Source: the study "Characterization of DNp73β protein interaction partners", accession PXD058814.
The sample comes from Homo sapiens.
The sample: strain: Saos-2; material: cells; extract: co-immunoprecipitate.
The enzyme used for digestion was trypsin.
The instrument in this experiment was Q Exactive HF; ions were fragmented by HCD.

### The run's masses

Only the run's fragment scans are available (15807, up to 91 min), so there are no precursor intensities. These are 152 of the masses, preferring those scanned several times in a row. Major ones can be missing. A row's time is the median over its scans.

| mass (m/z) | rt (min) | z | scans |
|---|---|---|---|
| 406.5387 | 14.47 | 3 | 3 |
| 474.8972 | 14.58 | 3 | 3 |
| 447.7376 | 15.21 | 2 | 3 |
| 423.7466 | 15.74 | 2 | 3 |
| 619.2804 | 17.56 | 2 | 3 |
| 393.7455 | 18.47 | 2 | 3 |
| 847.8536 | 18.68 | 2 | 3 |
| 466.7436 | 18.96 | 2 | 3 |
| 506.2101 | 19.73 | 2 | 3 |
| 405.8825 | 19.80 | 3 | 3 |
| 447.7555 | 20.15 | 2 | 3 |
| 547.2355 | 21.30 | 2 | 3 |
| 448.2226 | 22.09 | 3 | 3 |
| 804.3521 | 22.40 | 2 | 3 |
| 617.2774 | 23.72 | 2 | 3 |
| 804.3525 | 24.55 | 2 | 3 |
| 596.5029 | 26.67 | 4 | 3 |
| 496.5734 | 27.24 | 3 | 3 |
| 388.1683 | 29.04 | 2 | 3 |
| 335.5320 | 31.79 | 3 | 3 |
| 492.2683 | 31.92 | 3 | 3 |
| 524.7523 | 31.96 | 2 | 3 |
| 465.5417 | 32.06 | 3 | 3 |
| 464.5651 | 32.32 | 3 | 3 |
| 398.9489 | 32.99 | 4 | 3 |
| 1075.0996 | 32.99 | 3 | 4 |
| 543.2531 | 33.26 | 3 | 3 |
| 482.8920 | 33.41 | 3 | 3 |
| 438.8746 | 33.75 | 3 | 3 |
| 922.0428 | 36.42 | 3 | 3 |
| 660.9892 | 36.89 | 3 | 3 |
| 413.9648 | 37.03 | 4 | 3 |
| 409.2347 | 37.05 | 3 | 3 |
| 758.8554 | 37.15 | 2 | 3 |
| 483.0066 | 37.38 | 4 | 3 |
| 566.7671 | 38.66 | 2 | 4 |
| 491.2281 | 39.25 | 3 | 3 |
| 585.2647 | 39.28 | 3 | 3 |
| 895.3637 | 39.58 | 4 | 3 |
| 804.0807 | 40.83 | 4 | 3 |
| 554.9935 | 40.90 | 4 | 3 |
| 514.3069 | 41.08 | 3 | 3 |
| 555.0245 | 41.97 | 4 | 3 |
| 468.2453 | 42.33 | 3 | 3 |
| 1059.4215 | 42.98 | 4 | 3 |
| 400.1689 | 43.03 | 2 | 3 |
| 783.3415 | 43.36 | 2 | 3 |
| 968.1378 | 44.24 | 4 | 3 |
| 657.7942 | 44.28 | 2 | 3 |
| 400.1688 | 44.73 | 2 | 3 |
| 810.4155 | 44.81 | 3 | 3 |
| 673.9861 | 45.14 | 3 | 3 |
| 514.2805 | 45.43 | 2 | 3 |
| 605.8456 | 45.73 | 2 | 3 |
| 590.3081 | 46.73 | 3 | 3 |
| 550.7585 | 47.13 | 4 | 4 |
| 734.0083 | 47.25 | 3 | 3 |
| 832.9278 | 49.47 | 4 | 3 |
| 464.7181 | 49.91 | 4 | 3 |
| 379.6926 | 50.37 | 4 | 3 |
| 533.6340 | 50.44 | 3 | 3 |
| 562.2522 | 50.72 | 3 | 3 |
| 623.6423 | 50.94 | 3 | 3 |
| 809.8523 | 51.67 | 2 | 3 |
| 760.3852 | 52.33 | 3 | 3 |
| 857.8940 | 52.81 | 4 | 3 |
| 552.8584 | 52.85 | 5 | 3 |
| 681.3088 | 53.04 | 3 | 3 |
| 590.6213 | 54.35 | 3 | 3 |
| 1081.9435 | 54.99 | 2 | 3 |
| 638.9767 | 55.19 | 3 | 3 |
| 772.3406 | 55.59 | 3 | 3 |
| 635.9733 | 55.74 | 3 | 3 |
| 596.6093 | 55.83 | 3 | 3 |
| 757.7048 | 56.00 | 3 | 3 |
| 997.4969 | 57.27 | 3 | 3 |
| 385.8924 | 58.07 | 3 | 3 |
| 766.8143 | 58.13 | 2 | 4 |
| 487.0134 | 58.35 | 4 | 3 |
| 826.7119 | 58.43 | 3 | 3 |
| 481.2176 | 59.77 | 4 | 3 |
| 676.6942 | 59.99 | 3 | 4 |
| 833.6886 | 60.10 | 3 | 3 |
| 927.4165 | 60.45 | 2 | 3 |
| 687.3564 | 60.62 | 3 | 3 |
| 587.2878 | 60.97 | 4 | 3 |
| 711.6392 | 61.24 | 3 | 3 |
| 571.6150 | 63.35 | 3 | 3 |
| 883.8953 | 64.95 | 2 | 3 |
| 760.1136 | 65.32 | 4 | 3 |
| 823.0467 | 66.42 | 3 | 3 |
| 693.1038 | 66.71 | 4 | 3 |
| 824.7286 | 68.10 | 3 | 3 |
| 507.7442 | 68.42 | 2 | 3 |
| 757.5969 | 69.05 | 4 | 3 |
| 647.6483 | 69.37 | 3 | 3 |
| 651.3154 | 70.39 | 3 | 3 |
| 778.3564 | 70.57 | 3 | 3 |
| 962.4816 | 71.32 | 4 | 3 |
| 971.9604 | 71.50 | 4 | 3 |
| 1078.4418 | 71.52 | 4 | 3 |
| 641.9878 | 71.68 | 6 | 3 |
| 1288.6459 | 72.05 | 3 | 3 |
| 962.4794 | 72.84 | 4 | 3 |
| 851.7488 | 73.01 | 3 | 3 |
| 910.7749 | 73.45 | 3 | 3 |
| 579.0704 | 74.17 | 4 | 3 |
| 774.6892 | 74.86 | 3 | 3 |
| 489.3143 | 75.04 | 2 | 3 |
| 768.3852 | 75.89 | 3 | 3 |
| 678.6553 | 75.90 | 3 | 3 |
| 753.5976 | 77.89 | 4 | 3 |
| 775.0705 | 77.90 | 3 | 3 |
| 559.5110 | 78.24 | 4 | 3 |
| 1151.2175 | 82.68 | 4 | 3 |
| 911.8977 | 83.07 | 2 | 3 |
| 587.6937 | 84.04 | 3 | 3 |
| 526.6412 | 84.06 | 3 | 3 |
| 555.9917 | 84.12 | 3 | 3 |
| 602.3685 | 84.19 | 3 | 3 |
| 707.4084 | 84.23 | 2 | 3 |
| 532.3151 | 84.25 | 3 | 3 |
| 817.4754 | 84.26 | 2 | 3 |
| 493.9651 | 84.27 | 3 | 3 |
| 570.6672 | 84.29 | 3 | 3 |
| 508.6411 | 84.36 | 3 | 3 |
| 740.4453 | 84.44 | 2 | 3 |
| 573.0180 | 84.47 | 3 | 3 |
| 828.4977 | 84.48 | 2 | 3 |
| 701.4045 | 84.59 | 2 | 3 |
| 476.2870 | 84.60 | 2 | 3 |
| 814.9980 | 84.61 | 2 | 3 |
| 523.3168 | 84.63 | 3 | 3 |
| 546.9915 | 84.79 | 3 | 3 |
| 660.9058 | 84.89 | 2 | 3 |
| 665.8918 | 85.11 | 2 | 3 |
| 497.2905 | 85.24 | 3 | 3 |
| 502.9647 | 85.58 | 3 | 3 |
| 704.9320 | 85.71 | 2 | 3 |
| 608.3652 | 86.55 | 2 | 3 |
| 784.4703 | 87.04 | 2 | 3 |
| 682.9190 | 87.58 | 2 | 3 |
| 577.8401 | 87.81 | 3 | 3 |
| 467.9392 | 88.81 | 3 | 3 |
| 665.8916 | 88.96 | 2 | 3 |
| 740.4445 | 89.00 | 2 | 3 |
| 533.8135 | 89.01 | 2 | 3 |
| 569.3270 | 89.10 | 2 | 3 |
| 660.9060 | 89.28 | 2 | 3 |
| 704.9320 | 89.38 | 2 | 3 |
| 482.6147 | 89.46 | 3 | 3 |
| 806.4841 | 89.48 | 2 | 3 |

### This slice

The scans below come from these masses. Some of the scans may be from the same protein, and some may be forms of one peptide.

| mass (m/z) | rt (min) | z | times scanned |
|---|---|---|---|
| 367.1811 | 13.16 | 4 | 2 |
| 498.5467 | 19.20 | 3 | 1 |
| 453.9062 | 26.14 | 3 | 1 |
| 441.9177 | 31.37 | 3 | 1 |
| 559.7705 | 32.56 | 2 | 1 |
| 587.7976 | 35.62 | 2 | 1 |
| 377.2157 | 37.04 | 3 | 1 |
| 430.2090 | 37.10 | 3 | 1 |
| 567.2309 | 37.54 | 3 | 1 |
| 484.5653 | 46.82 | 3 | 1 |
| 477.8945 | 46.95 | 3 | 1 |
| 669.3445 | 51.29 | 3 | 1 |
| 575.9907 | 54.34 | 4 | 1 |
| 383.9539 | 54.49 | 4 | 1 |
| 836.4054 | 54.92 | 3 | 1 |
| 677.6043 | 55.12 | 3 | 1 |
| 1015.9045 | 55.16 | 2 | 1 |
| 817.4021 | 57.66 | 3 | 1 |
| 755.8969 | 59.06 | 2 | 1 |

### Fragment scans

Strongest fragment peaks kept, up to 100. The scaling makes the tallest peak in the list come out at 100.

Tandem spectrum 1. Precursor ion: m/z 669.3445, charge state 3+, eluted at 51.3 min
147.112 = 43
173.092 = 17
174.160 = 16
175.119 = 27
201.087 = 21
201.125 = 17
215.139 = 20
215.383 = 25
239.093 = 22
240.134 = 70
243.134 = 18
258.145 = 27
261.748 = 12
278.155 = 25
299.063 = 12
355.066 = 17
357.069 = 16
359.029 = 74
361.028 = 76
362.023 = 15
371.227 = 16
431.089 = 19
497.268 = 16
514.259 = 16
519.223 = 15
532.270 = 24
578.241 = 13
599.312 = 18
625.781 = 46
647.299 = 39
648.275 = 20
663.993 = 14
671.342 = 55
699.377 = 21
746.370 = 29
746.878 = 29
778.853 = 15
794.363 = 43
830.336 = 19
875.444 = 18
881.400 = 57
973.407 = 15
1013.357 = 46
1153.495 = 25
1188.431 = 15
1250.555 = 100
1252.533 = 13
Candidate: EKGTVIKPPVEEYEEMK [0.90]
Protein: Ankycorbin (RAI14, Q9P0K7)
Assigned peaks: 147.112 = y1+, 240.134 = b2-H2O+, 258.145 = b2+, 278.155 = y2+, 371.227 = int. GTVI, 497.268 = b5-H2O+, 625.781 = y10++, 746.370 = y12++, 746.878 = y12++ isotope, 1153.495 = y9+, 1250.555 = y10+

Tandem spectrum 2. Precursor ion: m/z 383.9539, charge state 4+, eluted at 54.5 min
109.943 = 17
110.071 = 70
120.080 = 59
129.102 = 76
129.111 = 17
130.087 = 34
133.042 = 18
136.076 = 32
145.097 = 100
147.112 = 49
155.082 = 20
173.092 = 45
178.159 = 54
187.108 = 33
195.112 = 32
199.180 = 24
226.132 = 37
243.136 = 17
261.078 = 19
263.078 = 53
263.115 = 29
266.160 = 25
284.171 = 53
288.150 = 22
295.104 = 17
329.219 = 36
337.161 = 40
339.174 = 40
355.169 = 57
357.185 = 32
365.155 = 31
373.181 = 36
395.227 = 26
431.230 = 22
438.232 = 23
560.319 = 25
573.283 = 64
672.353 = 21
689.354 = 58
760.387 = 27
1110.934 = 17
Candidate: KSLEDVTAEYIHK [0.99]
Protein: Ankycorbin (RAI14, Q9P0K7)
Assigned peaks: 110.071 = immonium H, 129.102 = y1-H2O+, 130.087 = y1-NH3+, 136.076 = immonium Y, 147.112 = y1+, 266.160 = y2-H2O+, 284.171 = y2+, 329.219 = b3+, 431.230 = y7++, 560.319 = y4+, 573.283 = b5+, 672.353 = b6+, 689.354 = y5+, 760.387 = y6+

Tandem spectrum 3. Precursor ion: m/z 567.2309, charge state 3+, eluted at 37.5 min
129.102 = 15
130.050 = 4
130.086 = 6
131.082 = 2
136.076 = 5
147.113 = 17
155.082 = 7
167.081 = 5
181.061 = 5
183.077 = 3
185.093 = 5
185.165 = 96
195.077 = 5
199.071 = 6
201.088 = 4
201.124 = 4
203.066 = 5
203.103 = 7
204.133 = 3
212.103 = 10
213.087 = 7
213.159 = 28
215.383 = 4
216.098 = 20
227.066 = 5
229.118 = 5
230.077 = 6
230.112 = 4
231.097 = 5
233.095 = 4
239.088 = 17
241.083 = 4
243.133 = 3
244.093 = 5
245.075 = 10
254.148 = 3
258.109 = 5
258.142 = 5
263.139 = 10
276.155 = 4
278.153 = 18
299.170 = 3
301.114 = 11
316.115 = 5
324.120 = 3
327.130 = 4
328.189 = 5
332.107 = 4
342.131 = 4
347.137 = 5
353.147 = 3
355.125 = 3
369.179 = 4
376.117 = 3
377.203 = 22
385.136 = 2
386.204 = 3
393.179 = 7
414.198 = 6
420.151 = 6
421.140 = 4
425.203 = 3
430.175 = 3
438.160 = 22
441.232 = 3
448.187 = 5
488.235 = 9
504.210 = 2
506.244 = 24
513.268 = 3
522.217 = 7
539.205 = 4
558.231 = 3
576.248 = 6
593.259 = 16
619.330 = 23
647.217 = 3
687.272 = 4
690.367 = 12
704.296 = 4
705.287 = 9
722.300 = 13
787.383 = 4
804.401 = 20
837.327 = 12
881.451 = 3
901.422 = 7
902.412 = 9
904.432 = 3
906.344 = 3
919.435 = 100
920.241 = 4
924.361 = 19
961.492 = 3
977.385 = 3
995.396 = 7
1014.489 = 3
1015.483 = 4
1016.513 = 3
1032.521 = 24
Candidate: SQMTQEASDEAEDMK [0.99]
Protein: Ankycorbin (RAI14, Q9P0K7)
Assigned peaks: 129.102 = y1-H2O+, 130.086 = y1-NH3+, 147.113 = y1+, 199.071 = b2-NH3+, 216.098 = b2+, 278.153 = y2+, 316.115 = int. DEA, 332.107 = int. SDE, 347.137 = b3+, 376.117 = int. EDM, 393.179 = y3+, 430.175 = b4-H2O+, 448.187 = b4+, 504.210 = y4-H2O+, 522.217 = y4+, 558.231 = b5-H2O+, 576.248 = b5+, 593.259 = y5+, 687.272 = b6-H2O+, 704.296 = y6-H2O+, 705.287 = b6+, 722.300 = y6+, 837.327 = y7+, 906.344 = y8-H2O+, 924.361 = y8+, 977.385 = y9-H2O+, 995.396 = y9+
Likely co-fragmented peptide: VLDNAIETEK/2 at m/z 566.30, with 213.159 = b2+, 276.155 = y2+, 328.189 = b3+, 377.203 = y3+, 506.244 = y4+, 513.268 = b5+, 619.330 = y5+, 690.367 = y6+, 919.435 = y8+, 1032.521 = y9+

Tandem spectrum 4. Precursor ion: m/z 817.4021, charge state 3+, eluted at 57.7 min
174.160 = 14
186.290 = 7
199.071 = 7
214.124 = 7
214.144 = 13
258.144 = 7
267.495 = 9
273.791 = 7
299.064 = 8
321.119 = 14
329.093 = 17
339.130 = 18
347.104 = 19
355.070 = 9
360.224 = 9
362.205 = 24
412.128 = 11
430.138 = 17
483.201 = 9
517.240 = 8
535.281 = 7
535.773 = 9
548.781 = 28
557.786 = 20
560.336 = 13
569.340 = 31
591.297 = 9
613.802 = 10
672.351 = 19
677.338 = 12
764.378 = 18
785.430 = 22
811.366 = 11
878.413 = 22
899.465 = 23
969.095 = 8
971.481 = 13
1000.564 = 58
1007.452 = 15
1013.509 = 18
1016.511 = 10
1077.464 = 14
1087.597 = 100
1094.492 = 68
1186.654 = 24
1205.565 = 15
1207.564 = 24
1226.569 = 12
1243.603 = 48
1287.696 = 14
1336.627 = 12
Candidate: RAELVCLNNTEISENSSDLSQK [0.99]
Protein: Ankycorbin (RAI14, Q9P0K7)
Assigned peaks: 258.144 = y2-NH3+, 362.205 = y3+, 548.781 = b10-H2O++, 557.786 = b10++, 569.340 = b5+, 613.802 = b11-NH3++, 672.351 = b6+, 677.338 = y6+, 764.378 = y7+, 785.430 = b7+, 878.413 = y8+, 899.465 = b8+, 1007.452 = y9+, 1013.509 = b9+, 1077.464 = y10-NH3+, 1094.492 = y10+, 1207.564 = y11+, 1226.569 = b11-NH3+, 1243.603 = b11+, 1336.627 = y12+

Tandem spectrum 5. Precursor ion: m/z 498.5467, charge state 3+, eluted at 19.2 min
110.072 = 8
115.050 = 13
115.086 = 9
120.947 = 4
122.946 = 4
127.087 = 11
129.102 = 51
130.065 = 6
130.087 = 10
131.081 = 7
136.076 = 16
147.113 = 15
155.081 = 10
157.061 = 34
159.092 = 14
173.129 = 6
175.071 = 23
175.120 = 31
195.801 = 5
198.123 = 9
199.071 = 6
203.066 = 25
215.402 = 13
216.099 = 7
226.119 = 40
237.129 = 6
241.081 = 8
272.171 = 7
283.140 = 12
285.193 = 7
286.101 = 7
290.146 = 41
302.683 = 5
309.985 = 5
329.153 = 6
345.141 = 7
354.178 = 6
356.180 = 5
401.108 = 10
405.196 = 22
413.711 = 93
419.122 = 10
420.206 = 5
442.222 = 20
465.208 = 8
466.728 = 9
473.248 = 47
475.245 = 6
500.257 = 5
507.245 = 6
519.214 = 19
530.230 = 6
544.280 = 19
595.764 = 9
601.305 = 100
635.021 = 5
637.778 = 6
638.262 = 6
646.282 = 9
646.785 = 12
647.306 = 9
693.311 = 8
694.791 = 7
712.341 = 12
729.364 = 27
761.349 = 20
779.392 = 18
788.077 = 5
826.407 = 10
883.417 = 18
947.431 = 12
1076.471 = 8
Candidate: SDTNEWNKNDDR [0.99]
Protein: Ankycorbin (RAI14, Q9P0K7)
Assigned peaks: 159.092 = immonium W, 175.071 = a2+, 175.120 = y1+, 203.066 = b2+, 286.101 = b3-H2O+, 290.146 = y2+, 345.141 = int. TNE, 465.208 = y7-H2O++, 519.214 = y4+, 530.230 = y8-NH3++, 595.764 = y9++, 637.778 = y10-NH3++, 646.282 = y10++, 646.785 = y10++ isotope, 647.306 = y5+, 694.791 = y11-H2O++, 761.349 = y6+, 947.431 = y7+, 1076.471 = y8+

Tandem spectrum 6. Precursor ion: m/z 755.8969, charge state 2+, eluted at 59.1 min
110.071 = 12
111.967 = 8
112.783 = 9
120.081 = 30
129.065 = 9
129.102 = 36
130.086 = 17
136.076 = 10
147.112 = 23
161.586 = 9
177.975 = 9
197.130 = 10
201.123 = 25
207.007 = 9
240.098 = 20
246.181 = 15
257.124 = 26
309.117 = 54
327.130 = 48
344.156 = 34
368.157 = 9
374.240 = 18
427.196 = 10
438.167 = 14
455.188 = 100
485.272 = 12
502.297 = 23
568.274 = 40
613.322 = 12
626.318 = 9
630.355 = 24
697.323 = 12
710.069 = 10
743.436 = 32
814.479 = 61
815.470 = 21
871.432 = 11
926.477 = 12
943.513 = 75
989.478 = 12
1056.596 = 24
Candidate: [Gln->pyro-Glu]-QSQQLEALQQQVK [0.99]
Protein: Ankycorbin (RAI14, Q9P0K7)
Assigned peaks: 129.102 = y1-H2O+, 130.086 = y1-NH3+, 147.112 = y1+, 246.181 = y2+, 257.124 = int. QQ, 309.117 = b3-H2O+, 327.130 = b3+, 344.156 = int. SQQ, 374.240 = y3+, 427.196 = a4+, 438.167 = b4-NH3+, 455.188 = b4+, 485.272 = y4-NH3+, 502.297 = y4+, 568.274 = b5+, 613.322 = y5-NH3+, 630.355 = y5+, 697.323 = b6+, 743.436 = y6+, 814.479 = y7+, 926.477 = y8-NH3+, 943.513 = y8+, 1056.596 = y9+

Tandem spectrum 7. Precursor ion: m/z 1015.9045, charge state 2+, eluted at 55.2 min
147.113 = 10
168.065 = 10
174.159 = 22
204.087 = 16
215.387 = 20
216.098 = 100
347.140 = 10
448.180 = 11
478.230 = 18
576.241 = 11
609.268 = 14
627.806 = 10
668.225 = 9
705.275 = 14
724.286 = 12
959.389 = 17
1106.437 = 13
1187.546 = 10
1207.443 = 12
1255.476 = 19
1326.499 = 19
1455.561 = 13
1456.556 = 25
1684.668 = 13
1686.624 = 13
Against scan 3, this peptide measures about 331.12 Da heavier. Shared peaks include that scan's b2+, b3+, b4+, b5+ and b6+. Moved by the same mass: scan 3's y1+ to 478.230 (y4+ here), y2+ to 609.268 (y5+ here), y3+ to 724.286 (y6+ here), y8+ to 1255.476 (y11+ here), y9+ to 1326.499 (y12+ here).
Candidate: SQMTQEASDEAEDMKEAM [0.99]
Protein: Ankycorbin (RAI14, Q9P0K7)
Assigned peaks: 216.098 = b2+, 347.140 = b3+, 448.180 = b4+, 478.230 = y4+, 576.241 = b5+, 609.268 = y5+, 705.275 = b6+, 724.286 = y6+, 1255.476 = y11+, 1326.499 = y12+, 1455.561 = y13+, 1684.668 = y15+

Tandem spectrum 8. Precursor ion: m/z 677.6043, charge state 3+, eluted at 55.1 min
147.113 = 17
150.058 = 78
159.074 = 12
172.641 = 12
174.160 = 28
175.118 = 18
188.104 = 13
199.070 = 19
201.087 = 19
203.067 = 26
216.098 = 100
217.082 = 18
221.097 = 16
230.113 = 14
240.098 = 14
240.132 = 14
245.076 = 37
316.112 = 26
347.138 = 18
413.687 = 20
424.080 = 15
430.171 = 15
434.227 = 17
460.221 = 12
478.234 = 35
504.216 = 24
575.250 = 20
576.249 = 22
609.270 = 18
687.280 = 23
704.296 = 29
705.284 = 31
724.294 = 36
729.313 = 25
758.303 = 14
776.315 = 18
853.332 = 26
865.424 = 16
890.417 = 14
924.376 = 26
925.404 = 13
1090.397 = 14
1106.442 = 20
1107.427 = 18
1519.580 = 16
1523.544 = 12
The same neutral mass as scan 7, at another charge and at about the same time. The peaks in common include scan 7's b2+, b3+, b5+, b6+, y4+, y5+ and y6+.
Candidate: SQMTQEASDEAEDMKEAM [0.99]
Protein: Ankycorbin (RAI14, Q9P0K7)
Assigned peaks: 150.058 = y1+, 159.074 = int. AS, 188.104 = a2+, 199.070 = b2-NH3+, 201.087 = int. EA, 203.067 = int. SD, 216.098 = b2+, 217.082 = int. DE-CO, 221.097 = y2+, 230.113 = int. TQ, 245.076 = int. DE, 316.112 = int. DEA, 347.138 = b3+, 430.171 = b4-H2O+, 460.221 = y4-H2O+, 478.234 = y4+, 576.249 = b5+, 609.270 = y5+, 687.280 = b6-H2O+, 705.284 = b6+, 724.294 = y6+, 758.303 = b7-H2O+, 776.315 = b7+, 853.332 = y7+, 924.376 = y8+, 1090.397 = b10-NH3+, 1107.427 = b10+

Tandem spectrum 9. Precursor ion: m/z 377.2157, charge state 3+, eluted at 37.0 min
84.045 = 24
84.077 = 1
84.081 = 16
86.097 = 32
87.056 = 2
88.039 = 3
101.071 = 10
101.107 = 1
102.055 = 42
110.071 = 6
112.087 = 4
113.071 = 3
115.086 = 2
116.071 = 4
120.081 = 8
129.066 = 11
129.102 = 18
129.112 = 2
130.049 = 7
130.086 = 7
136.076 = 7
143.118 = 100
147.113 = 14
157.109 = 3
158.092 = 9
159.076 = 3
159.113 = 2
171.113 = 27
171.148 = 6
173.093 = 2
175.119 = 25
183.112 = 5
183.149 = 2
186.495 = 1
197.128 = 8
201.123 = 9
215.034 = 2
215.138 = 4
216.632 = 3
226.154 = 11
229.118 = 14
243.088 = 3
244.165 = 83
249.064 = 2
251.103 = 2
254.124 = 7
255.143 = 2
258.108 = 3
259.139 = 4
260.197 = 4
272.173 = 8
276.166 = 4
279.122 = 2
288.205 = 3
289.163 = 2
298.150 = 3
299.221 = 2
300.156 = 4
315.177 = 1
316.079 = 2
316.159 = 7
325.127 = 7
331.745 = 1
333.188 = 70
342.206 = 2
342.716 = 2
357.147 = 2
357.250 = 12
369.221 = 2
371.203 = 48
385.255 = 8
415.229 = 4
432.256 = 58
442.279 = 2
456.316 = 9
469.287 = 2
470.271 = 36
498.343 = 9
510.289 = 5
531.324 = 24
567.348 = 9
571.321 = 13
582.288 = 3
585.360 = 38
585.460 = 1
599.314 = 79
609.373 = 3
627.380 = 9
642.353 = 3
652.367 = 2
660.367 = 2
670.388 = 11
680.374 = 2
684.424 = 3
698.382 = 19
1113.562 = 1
Candidate: IERAIDVGTR [0.99]
Protein: Isoform 3 of Endothelial differentiation-related factor 1 (EDF1, O60869-3)
Assigned peaks: 84.045 = immonium E-H2O, 86.097 = immonium L/I, 88.039 = immonium D, 102.055 = immonium E, 112.087 = immonium R-NH3, 129.112 = immonium R, 157.109 = y1-H2O+, 158.092 = y1-NH3+, 175.119 = y1+, 215.138 = a2+, 216.632 = y4++, 259.139 = y2-NH3+, 276.166 = y2+, 300.156 = int. AID, 315.177 = y3-H2O+, 316.159 = y3-NH3+, 333.188 = y3+, 415.229 = y4-NH3+, 432.256 = y4+, 442.279 = a4+, 470.271 = b4+, 642.353 = y6-H2O+, 660.367 = y6+, 670.388 = a6+, 680.374 = b6-H2O+, 698.382 = b6+

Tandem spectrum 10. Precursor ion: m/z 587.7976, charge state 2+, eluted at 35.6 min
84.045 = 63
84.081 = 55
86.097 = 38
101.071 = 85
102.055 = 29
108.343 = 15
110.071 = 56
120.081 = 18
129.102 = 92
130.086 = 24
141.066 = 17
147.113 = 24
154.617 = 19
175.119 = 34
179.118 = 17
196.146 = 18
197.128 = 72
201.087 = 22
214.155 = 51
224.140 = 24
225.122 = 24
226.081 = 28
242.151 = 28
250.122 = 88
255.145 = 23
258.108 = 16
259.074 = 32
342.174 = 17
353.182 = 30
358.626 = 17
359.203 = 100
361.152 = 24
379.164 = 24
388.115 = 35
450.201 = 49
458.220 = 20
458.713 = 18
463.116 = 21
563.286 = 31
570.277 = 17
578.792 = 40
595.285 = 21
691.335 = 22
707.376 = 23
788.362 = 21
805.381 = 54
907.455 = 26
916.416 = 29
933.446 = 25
Candidate: QLQNQLAECK [0.99]
Protein: Ankycorbin (RAI14, Q9P0K7)
Assigned peaks: 84.045 = immonium E-H2O, 84.081 = immonium K-NH3, 86.097 = immonium L/I, 101.071 = a1+, 102.055 = immonium E, 129.102 = y1-H2O+, 130.086 = y1-NH3+, 147.113 = y1+, 201.087 = int. AE, 214.155 = a2+, 224.140 = b2-H2O+, 225.122 = b2-NH3+, 242.151 = b2+, 250.122 = y2+, 353.182 = b3-NH3+, 361.152 = y3-H2O+, 379.164 = y3+, 450.201 = y4+, 458.220 = y8-H2O++, 458.713 = y8-NH3++, 563.286 = y5+, 578.792 = precursor-H2O++, 595.285 = b5-NH3+, 707.376 = b6-H2O+, 788.362 = y7-NH3+, 805.381 = y7+, 907.455 = b8-H2O+, 916.416 = y8-NH3+, 933.446 = y8+

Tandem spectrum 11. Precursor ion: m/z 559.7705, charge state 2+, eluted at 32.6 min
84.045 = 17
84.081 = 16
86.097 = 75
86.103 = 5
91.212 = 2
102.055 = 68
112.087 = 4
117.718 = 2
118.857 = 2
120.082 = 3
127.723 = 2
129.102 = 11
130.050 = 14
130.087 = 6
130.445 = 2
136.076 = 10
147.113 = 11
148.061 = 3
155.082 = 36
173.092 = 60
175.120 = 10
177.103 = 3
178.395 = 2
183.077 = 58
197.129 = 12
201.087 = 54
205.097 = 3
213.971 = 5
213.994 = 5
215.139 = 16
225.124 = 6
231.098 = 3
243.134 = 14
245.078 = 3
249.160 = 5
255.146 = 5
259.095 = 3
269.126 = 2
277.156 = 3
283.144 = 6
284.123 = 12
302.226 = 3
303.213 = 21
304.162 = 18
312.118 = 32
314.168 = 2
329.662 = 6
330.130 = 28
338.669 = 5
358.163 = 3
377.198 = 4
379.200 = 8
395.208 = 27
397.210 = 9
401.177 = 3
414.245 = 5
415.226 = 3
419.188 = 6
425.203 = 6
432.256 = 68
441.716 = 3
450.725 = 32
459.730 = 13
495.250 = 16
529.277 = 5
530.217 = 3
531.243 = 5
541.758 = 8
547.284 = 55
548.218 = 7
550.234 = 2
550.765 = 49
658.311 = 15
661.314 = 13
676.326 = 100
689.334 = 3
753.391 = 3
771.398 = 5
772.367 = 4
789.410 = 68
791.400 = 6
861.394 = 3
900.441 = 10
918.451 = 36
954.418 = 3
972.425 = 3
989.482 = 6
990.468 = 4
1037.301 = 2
Candidate: EAEKVEEER [0.98]
Protein: Isoform 2 of Homeobox-containing protein 1 (HMBOX1, Q6NT76-2)
Assigned peaks: 84.045 = immonium E-H2O, 84.081 = immonium K-NH3, 102.055 = a1+, 112.087 = immonium R-NH3, 173.092 = a2+, 175.120 = y1+, 183.077 = b2-H2O+, 201.087 = b2+, 231.098 = int. EE-CO, 259.095 = int. EE, 304.162 = y2+, 312.118 = b3-H2O+, 330.130 = b3+, 358.163 = int. VEE, 395.208 = y6++, 450.725 = y7-H2O++, 459.730 = y7++, 495.250 = y8++, 550.765 = precursor-H2O++, 661.314 = y5+, 771.398 = y6-H2O+, 789.410 = y6+, 900.441 = y7-H2O+, 918.451 = y7+, 989.482 = y8+

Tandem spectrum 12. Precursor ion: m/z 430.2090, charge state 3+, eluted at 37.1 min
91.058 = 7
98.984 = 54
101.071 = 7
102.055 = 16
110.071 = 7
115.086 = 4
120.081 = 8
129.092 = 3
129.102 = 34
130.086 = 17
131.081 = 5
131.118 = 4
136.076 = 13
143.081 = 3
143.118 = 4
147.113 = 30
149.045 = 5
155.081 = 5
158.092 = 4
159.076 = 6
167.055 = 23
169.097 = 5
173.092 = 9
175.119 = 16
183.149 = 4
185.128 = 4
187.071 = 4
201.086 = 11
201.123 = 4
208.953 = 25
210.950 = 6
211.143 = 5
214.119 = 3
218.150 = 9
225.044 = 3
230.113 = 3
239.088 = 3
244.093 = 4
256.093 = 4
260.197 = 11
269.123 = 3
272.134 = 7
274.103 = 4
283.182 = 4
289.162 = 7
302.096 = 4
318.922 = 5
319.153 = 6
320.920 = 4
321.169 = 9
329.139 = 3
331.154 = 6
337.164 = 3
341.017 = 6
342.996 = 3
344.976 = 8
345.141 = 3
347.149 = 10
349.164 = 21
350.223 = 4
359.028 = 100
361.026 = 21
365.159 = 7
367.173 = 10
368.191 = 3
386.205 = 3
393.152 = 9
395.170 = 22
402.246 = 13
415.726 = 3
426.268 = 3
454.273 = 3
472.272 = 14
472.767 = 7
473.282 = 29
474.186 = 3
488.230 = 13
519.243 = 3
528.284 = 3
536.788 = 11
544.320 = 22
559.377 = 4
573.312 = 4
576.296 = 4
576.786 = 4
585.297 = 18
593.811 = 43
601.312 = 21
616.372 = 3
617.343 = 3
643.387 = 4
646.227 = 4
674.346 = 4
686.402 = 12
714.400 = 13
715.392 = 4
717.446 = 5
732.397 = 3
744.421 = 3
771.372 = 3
Candidate: ASDAEGDVAALNR [0.90]
Protein: a variant or close relative of Tropomyosin alpha-4 chain (TPM4, P67936)
Assigned peaks: 102.055 = immonium E, 131.081 = a2+, 158.092 = y1-NH3+, 159.076 = b2+, 175.119 = y1+, 256.093 = b3-H2O+, 272.134 = y2-NH3+, 274.103 = b3+, 289.162 = y2+, 345.141 = b4+, 402.246 = y3+, 473.282 = y4+, 474.186 = b5+, 544.320 = y5+, 643.387 = y6+, 646.227 = b7+

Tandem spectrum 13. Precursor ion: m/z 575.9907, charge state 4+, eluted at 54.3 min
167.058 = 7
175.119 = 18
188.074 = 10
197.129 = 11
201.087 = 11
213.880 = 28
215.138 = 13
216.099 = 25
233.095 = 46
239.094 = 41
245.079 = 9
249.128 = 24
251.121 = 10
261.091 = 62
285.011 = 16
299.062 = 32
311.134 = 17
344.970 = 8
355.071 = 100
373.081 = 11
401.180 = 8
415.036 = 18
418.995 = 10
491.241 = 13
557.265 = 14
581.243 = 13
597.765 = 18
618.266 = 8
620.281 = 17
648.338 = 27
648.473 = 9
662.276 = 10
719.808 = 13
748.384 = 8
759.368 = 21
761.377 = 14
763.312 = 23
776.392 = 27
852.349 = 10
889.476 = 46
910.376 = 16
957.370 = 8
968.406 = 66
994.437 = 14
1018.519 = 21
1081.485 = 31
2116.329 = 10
Relative to scan 7, the neutral mass is about 270.14 Da heavier. The peaks in common include scan 7's b2+. Shifted by that mass: that scan's y4+ to 748.384 (y6+ here), y6+ to 994.437 (y8+ here).
Candidate: SQMTQEASDEAEDMKEAMNR [0.99]
Protein: Ankycorbin (RAI14, Q9P0K7)
Assigned peaks: 175.119 = y1+, 216.099 = b2+, 491.241 = y4+, 597.765 = y10++, 620.281 = y5+, 662.276 = y11++, 719.808 = y12++, 748.384 = y6+, 763.312 = y13++, 994.437 = y8+

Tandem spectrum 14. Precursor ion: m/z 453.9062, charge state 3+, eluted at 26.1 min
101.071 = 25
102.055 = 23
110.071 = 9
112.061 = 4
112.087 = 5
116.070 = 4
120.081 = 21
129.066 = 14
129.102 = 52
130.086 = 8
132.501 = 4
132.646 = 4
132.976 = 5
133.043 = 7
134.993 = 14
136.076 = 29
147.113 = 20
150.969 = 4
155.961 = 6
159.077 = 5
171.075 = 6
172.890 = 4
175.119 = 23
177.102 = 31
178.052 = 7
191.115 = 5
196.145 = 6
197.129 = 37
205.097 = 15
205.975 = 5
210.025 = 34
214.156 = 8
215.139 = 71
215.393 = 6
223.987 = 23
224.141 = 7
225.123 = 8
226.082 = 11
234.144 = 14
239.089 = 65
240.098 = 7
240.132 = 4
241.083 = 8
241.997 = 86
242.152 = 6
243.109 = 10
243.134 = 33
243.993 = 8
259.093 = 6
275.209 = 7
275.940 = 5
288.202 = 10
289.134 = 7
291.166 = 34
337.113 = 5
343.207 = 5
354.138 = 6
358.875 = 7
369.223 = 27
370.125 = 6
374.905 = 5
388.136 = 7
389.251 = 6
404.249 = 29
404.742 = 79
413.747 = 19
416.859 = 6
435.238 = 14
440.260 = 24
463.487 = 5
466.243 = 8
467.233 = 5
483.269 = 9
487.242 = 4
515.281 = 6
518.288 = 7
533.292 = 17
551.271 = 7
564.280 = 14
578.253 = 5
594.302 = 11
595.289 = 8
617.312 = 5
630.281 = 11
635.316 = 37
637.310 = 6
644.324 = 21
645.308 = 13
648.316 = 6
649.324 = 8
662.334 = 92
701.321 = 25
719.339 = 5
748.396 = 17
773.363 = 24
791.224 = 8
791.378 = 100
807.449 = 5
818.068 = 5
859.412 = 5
Relative to scan 10, the neutral mass is about 185.12 Da heavier. The peaks in common include that scan's b2+ and y1+. Shifted by that mass: scan 10's y2+ to 435.238 (y3+ here), y3+ to 564.280 (y4+ here), y4+ to 635.316 (y5+ here), y5+ to 748.396 (y6+ here).
Candidate: QLQNQLAEC[Carbamidomethyl]KK [0.90]
Protein: Ankycorbin (RAI14, Q9P0K7)
Assigned peaks: 101.071 = a1+, 102.055 = immonium E, 129.102 = y1-H2O+, 130.086 = y1-NH3+, 133.043 = immonium C(cam), 147.113 = y1+, 214.156 = a2+, 224.141 = b2-H2O+, 225.123 = b2-NH3+, 242.152 = b2+, 275.209 = y2+, 435.238 = y3+, 466.243 = b4-H2O+, 487.242 = y8-NH3++, 551.271 = y9-NH3++, 564.280 = y4+, 594.302 = b5-H2O+, 617.312 = y5-H2O+, 635.316 = y5+, 748.396 = y6+

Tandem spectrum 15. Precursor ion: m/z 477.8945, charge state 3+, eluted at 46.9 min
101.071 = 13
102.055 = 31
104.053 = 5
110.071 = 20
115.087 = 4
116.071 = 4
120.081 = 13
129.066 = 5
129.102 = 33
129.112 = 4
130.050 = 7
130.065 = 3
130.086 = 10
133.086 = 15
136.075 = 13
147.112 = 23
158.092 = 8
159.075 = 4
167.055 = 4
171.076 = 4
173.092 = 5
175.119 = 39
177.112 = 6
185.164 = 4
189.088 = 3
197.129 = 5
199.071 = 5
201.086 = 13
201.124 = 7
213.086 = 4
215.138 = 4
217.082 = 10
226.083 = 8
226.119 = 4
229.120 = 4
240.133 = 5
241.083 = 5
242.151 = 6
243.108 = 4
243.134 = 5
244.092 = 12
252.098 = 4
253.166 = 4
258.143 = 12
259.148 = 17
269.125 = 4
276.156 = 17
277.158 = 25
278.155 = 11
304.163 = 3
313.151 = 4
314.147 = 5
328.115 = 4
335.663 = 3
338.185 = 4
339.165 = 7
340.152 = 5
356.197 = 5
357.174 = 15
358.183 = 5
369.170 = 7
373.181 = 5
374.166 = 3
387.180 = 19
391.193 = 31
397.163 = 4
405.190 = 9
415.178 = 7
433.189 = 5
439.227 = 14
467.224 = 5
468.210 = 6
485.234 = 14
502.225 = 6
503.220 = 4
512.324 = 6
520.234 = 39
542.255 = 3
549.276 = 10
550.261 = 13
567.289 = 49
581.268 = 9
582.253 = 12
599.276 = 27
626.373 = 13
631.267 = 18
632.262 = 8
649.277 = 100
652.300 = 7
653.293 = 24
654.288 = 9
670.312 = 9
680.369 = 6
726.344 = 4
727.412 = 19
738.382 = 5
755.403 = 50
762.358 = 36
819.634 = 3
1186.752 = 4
Candidate: QDLQNALEESER [0.99]
Protein: Ankycorbin (RAI14, Q9P0K7)
Assigned peaks: 101.071 = a1+, 102.055 = immonium E, 129.112 = immonium R, 158.092 = y1-NH3+, 175.119 = y1+, 189.088 = int. ES-CO, 199.071 = int. ES-H2O, 215.138 = int. LE-CO, 217.082 = int. ES, 226.083 = b2-H2O+, 242.151 = int. LQ, 243.108 = int. QN, 243.134 = int. LE, 244.092 = b2+, 304.163 = y2+, 314.147 = int. QNA, 339.165 = b3-H2O+, 340.152 = b3-NH3+, 357.174 = b3+, 373.181 = y3-H2O+, 374.166 = y3-NH3+, 391.193 = y3+, 467.224 = b4-H2O+, 468.210 = b4-NH3+, 485.234 = b4+, 502.225 = y4-H2O+, 520.234 = y4+, 581.268 = b5-H2O+, 582.253 = b5-NH3+, 599.276 = b5+, 631.267 = y5-H2O+, 649.277 = y5+, 653.293 = b6-NH3+, 670.312 = b6+, 762.358 = y6+

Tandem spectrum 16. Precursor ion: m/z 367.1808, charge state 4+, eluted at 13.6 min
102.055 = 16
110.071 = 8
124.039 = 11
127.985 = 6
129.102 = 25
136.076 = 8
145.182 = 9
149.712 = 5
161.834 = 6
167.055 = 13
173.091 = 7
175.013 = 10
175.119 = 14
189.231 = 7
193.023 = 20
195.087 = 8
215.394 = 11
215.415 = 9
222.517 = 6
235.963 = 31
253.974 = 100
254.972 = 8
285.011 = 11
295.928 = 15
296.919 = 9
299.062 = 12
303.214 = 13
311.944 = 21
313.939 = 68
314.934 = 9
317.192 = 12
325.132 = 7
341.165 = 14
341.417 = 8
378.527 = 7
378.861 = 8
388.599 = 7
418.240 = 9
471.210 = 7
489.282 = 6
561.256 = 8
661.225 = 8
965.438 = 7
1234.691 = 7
Candidate: unidentified

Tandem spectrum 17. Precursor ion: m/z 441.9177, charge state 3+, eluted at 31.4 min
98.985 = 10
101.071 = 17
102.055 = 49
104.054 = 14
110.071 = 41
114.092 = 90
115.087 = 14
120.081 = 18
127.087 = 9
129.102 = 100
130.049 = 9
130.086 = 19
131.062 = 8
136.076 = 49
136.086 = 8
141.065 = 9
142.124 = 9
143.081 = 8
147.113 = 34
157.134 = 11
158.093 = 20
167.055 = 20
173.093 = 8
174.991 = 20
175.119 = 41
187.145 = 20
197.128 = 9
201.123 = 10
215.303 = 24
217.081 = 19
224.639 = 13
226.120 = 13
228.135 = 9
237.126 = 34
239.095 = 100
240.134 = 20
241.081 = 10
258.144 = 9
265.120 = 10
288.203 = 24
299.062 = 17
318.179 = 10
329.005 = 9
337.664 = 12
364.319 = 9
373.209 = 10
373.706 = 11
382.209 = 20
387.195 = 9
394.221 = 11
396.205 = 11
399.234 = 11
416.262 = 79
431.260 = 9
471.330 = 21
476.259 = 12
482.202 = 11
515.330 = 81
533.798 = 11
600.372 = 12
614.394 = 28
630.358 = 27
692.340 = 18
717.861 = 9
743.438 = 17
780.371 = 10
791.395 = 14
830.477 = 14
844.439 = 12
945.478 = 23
Candidate: EKVHSEVVQIR [0.99]
Protein: Ankycorbin (RAI14, Q9P0K7)
Assigned peaks: 101.071 = immonium Q, 102.055 = a1+, 110.071 = immonium H, 158.093 = y1-NH3+, 175.119 = y1+, 240.134 = b2-H2O+, 258.144 = b2+, 288.203 = y2+, 396.205 = b7-H2O++, 399.234 = y3-NH3+, 416.262 = y3+, 476.259 = b4-H2O+, 515.330 = y4+, 614.394 = y5+, 692.340 = b6-H2O+, 743.438 = y6+, 830.477 = y7+

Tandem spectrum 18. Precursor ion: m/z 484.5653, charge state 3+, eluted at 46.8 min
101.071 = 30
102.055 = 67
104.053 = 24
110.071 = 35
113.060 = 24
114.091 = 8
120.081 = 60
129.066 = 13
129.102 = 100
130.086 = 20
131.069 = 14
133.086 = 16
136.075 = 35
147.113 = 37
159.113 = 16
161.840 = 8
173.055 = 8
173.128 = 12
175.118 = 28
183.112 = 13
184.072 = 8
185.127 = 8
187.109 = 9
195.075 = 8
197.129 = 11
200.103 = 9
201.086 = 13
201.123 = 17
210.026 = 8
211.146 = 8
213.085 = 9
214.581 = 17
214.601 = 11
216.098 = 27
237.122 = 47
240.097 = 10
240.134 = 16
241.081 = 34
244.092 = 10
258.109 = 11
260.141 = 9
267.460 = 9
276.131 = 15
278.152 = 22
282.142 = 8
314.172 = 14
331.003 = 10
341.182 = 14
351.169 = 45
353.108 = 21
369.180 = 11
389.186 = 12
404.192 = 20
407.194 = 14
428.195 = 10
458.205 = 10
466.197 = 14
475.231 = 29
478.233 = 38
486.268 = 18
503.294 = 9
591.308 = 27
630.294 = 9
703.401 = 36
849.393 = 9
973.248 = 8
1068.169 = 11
Candidate: FQQAQEELAEMK [0.99]
Protein: Ankycorbin (RAI14, Q9P0K7)
Assigned peaks: 101.071 = immonium Q, 102.055 = immonium E, 104.053 = immonium M, 120.081 = immonium F, 129.102 = y1-H2O+, 130.086 = y1-NH3+, 131.069 = y2-NH3++, 147.113 = y1+, 260.141 = y2-H2O+, 276.131 = b2+, 278.152 = y2+, 314.172 = int. ELA, 389.186 = y3-H2O+, 404.192 = b3+, 407.194 = y3+, 458.205 = b4-NH3+, 475.231 = b4+, 478.233 = y4+, 591.308 = y5+, 849.393 = y7+

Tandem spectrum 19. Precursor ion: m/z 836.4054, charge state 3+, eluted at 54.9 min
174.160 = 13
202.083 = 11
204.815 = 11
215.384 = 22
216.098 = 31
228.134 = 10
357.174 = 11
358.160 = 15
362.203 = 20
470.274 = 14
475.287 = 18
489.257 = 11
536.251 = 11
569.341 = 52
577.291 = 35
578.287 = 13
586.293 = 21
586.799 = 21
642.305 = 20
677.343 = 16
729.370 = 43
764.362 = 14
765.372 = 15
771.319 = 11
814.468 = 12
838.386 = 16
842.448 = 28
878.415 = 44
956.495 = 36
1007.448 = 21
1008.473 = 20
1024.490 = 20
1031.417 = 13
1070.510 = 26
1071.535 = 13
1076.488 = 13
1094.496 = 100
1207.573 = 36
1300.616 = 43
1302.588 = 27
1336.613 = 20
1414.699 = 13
Relative to scan 4, the neutral mass is about 57.01 Da heavier. Shared peaks include scan 4's b5+, y3+, y6+, y8+, y9+, y10+, y11+ and y12+. Shifted by that mass, divided by the ion's charge: scan 4's b6+ to 729.370, b7+ to 842.448, b8+ to 956.495, b10++ to 586.293, b11+ to 1300.616.
Candidate: RAELVC[Carbamidomethyl]LNNTEISENSSDLSQK [0.99]
Protein: Ankycorbin (RAI14, Q9P0K7)
Assigned peaks: 202.083 = int. NS, 216.098 = int. NT, 228.134 = int. LN, 362.203 = y3+, 470.274 = b4+, 475.287 = y4+, 569.341 = b5+, 577.291 = b10-H2O++, 586.293 = b10++, 586.799 = b10++ isotope, 642.305 = b11-NH3++, 677.343 = y6+, 729.370 = b6+, 842.448 = b7+, 878.415 = y8+, 956.495 = b8+, 1007.448 = y9+, 1076.488 = y10-H2O+, 1094.496 = y10+, 1207.573 = y11+, 1300.616 = b11+, 1336.613 = y12+

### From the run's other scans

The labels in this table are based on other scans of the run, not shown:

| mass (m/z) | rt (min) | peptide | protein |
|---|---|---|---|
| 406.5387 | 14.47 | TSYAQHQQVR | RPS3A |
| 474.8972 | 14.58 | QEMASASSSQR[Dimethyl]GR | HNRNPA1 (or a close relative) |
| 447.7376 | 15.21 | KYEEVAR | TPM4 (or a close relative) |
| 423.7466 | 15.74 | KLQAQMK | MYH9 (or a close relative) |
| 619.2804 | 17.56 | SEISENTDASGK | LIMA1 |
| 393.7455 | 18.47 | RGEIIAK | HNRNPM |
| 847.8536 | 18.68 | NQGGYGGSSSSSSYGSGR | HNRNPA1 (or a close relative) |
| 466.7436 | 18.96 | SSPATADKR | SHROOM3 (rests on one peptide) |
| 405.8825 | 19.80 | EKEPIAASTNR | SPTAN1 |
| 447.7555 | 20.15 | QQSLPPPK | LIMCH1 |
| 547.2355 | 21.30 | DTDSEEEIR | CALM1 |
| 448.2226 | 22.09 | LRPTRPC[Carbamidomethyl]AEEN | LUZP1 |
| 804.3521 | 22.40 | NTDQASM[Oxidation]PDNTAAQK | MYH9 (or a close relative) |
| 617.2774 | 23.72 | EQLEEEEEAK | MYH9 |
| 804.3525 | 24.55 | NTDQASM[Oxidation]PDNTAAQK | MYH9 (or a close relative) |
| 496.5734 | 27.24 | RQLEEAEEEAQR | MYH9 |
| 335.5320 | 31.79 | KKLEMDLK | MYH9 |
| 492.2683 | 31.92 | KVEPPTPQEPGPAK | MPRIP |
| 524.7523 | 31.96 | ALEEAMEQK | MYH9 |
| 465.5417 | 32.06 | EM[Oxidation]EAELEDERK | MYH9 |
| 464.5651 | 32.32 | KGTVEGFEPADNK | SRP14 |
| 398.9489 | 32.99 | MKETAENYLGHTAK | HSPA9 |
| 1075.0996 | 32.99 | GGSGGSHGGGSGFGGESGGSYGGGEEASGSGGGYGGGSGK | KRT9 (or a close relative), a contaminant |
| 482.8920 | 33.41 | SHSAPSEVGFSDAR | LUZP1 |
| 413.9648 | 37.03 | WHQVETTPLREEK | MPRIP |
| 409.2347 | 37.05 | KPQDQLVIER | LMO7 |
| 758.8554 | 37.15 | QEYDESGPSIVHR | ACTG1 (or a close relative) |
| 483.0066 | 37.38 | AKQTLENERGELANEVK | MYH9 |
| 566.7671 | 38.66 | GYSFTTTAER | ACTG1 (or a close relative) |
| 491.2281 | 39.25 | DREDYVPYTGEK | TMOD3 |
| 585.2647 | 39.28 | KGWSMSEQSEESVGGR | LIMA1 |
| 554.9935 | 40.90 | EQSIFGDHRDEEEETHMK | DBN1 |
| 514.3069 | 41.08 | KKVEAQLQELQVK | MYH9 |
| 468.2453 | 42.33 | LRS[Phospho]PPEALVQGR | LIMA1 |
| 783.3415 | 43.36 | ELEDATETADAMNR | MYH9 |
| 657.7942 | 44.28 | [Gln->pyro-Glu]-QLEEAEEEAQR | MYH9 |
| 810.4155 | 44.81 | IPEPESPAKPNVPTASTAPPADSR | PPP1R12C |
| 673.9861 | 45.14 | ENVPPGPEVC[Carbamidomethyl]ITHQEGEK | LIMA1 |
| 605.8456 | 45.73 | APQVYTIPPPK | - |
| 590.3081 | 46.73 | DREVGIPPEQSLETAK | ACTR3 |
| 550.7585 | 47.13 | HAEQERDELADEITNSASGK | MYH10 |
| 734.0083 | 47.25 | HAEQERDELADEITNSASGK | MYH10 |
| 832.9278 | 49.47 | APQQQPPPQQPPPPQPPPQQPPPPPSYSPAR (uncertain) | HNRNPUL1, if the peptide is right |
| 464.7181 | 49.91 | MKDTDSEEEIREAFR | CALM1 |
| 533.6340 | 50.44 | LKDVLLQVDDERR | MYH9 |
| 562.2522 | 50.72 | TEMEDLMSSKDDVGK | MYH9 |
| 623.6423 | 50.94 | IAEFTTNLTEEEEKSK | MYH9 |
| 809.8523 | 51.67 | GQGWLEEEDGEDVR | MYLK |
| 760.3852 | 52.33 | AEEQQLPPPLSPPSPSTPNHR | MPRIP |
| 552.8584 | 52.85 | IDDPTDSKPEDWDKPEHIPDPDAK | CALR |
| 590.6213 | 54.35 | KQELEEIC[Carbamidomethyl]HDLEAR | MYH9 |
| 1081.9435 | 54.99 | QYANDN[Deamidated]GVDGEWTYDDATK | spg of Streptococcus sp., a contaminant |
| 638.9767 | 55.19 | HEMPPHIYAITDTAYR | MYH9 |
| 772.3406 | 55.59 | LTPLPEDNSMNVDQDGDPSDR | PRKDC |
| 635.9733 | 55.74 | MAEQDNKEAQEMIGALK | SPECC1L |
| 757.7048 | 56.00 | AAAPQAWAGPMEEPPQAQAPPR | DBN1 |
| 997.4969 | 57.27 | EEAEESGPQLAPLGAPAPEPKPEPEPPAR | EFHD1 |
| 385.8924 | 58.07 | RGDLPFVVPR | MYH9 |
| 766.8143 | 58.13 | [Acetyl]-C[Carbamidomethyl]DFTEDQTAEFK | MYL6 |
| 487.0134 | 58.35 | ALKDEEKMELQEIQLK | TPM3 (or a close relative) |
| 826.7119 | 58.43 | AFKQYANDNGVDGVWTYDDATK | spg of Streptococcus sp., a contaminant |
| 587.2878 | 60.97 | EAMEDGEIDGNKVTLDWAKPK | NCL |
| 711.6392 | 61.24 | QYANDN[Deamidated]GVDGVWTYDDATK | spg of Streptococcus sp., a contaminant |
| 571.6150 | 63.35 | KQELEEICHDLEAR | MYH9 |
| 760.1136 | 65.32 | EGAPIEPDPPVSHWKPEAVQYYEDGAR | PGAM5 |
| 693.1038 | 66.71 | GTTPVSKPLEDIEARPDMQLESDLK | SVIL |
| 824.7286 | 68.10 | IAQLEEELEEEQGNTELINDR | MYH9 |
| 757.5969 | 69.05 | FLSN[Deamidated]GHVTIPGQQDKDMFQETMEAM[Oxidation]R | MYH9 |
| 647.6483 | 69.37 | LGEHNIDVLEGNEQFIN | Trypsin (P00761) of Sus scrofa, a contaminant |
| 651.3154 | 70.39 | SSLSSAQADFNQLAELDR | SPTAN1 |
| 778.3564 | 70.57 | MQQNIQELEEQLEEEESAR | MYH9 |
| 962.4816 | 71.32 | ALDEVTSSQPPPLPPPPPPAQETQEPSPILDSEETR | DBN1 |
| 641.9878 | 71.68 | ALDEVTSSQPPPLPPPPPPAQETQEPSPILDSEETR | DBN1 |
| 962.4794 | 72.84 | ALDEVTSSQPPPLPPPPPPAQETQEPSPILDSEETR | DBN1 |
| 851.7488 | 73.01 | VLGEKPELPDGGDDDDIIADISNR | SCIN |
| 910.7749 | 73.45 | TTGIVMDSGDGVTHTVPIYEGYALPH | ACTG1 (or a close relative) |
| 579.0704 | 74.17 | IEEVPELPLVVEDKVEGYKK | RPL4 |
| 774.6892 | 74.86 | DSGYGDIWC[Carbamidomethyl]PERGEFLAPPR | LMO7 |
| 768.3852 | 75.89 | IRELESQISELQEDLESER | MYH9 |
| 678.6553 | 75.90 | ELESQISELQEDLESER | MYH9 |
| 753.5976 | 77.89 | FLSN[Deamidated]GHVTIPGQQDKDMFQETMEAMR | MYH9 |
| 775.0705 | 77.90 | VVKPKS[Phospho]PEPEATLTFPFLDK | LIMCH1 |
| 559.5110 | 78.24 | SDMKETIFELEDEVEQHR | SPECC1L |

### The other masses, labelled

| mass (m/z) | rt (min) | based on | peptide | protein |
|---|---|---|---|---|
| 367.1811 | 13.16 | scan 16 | not assigned | - |
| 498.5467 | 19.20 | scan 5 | SDTNEWNKNDDR | RAI14 |
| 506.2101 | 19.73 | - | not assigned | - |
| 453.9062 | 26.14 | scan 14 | QLQNQLAEC[Carbamidomethyl]KK | RAI14 |
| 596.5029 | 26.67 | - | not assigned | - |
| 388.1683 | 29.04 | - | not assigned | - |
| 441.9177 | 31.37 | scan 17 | EKVHSEVVQIR | RAI14 |
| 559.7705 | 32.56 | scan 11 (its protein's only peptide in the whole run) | EAEKVEEER | HMBOX1 (rests on one peptide) |
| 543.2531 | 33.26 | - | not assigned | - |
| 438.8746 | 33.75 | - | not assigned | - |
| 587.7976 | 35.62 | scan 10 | QLQNQLAECK | RAI14 |
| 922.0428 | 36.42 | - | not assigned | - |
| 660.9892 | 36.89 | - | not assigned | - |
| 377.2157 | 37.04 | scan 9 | IERAIDVGTR | EDF1 |
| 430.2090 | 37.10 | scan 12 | ASDAEGDVAALNR | a variant or close relative of TPM4 |
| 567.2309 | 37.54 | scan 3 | SQMTQEASDEAEDMK | RAI14 |
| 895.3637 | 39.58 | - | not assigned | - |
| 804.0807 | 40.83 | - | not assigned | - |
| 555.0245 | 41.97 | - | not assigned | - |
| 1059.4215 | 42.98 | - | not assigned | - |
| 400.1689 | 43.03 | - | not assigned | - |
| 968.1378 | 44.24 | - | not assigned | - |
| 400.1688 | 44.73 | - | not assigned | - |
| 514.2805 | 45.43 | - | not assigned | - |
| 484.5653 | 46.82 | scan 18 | FQQAQEELAEMK | RAI14 |
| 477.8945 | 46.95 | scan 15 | QDLQNALEESER | RAI14 |
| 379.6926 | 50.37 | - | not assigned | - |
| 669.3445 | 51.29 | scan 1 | EKGTVIKPPVEEYEEMK | RAI14 |
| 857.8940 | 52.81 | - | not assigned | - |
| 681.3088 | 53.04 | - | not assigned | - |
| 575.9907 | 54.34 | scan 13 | SQMTQEASDEAEDMKEAMNR | RAI14 |
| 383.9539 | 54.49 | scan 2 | KSLEDVTAEYIHK | RAI14 |
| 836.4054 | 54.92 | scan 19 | RAELVC[Carbamidomethyl]LNNTEISENSSDLSQK | RAI14 |
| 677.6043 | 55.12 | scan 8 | SQMTQEASDEAEDMKEAM | RAI14 |
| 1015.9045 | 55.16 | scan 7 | SQMTQEASDEAEDMKEAM | RAI14 |
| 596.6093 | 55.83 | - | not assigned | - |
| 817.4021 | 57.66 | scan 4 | RAELVCLNNTEISENSSDLSQK | RAI14 |
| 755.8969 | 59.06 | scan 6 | [Gln->pyro-Glu]-QSQQLEALQQQVK | RAI14 |
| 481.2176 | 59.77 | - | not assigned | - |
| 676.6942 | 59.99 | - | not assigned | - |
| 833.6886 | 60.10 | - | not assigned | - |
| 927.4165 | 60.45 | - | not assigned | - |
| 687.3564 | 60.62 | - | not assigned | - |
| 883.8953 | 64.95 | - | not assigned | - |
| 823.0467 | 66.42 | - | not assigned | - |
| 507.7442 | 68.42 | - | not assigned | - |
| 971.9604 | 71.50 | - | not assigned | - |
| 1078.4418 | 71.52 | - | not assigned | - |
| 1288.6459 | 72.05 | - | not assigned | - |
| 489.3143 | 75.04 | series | likely an ethoxylated polymer, one of a series with steps of C2H4O | - |
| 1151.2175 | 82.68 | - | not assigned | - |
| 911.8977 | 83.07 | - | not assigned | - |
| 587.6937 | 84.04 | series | likely an ethoxylated polymer, one of a series with steps of C2H4O | - |
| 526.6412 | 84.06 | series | likely an ethoxylated polymer, one of a series with steps of C2H4O | - |
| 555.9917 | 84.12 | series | likely an ethoxylated polymer, one of a series with steps of C2H4O | - |
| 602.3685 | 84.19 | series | likely an ethoxylated polymer, one of a series with steps of C2H4O | - |
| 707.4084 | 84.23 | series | likely an ethoxylated polymer, one of a series with steps of C2H4O | - |
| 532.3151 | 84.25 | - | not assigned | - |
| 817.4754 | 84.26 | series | likely an ethoxylated polymer, one of a series with steps of C2H4O | - |
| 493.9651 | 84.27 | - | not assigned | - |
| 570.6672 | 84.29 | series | likely an ethoxylated polymer, one of a series with steps of C2H4O | - |
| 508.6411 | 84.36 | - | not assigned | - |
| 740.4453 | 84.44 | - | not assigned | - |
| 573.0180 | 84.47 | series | likely an ethoxylated polymer, one of a series with steps of C2H4O | - |
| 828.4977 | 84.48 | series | likely an ethoxylated polymer, one of a series with steps of C2H4O | - |
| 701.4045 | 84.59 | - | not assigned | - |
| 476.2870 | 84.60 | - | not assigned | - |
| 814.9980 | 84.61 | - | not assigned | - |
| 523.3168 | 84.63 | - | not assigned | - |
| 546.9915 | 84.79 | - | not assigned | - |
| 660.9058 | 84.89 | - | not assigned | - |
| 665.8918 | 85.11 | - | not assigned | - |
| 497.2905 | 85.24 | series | likely an ethoxylated polymer, one of a series with steps of C2H4O | - |
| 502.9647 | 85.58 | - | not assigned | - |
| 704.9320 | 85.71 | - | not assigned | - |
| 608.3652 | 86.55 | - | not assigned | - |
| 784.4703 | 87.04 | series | likely an ethoxylated polymer, one of a series with steps of C2H4O | - |
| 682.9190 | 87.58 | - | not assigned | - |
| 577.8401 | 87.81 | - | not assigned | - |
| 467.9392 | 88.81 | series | likely an ethoxylated polymer, one of a series with steps of C2H4O | - |
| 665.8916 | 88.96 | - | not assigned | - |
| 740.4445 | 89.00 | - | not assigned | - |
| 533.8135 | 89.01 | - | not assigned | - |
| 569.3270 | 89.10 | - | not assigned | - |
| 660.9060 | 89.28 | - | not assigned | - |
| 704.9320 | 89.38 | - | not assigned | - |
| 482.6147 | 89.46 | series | likely an ethoxylated polymer, one of a series with steps of C2H4O | - |
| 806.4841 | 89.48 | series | likely an ethoxylated polymer, one of a series with steps of C2H4O | - |

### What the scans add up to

- Scans 1, 2, 3, 4, 5, 6, 7, 8, 10, 13, 14, 15, 17, 18 and 19: 13 peptides of Ankycorbin (RAI14, Q9P0K7). These scans cover residues 11-22, 463-484, 537-548, 564-580, 617-636, 666-678, 815-825, 856-867 and 914-937 of its 980 residues.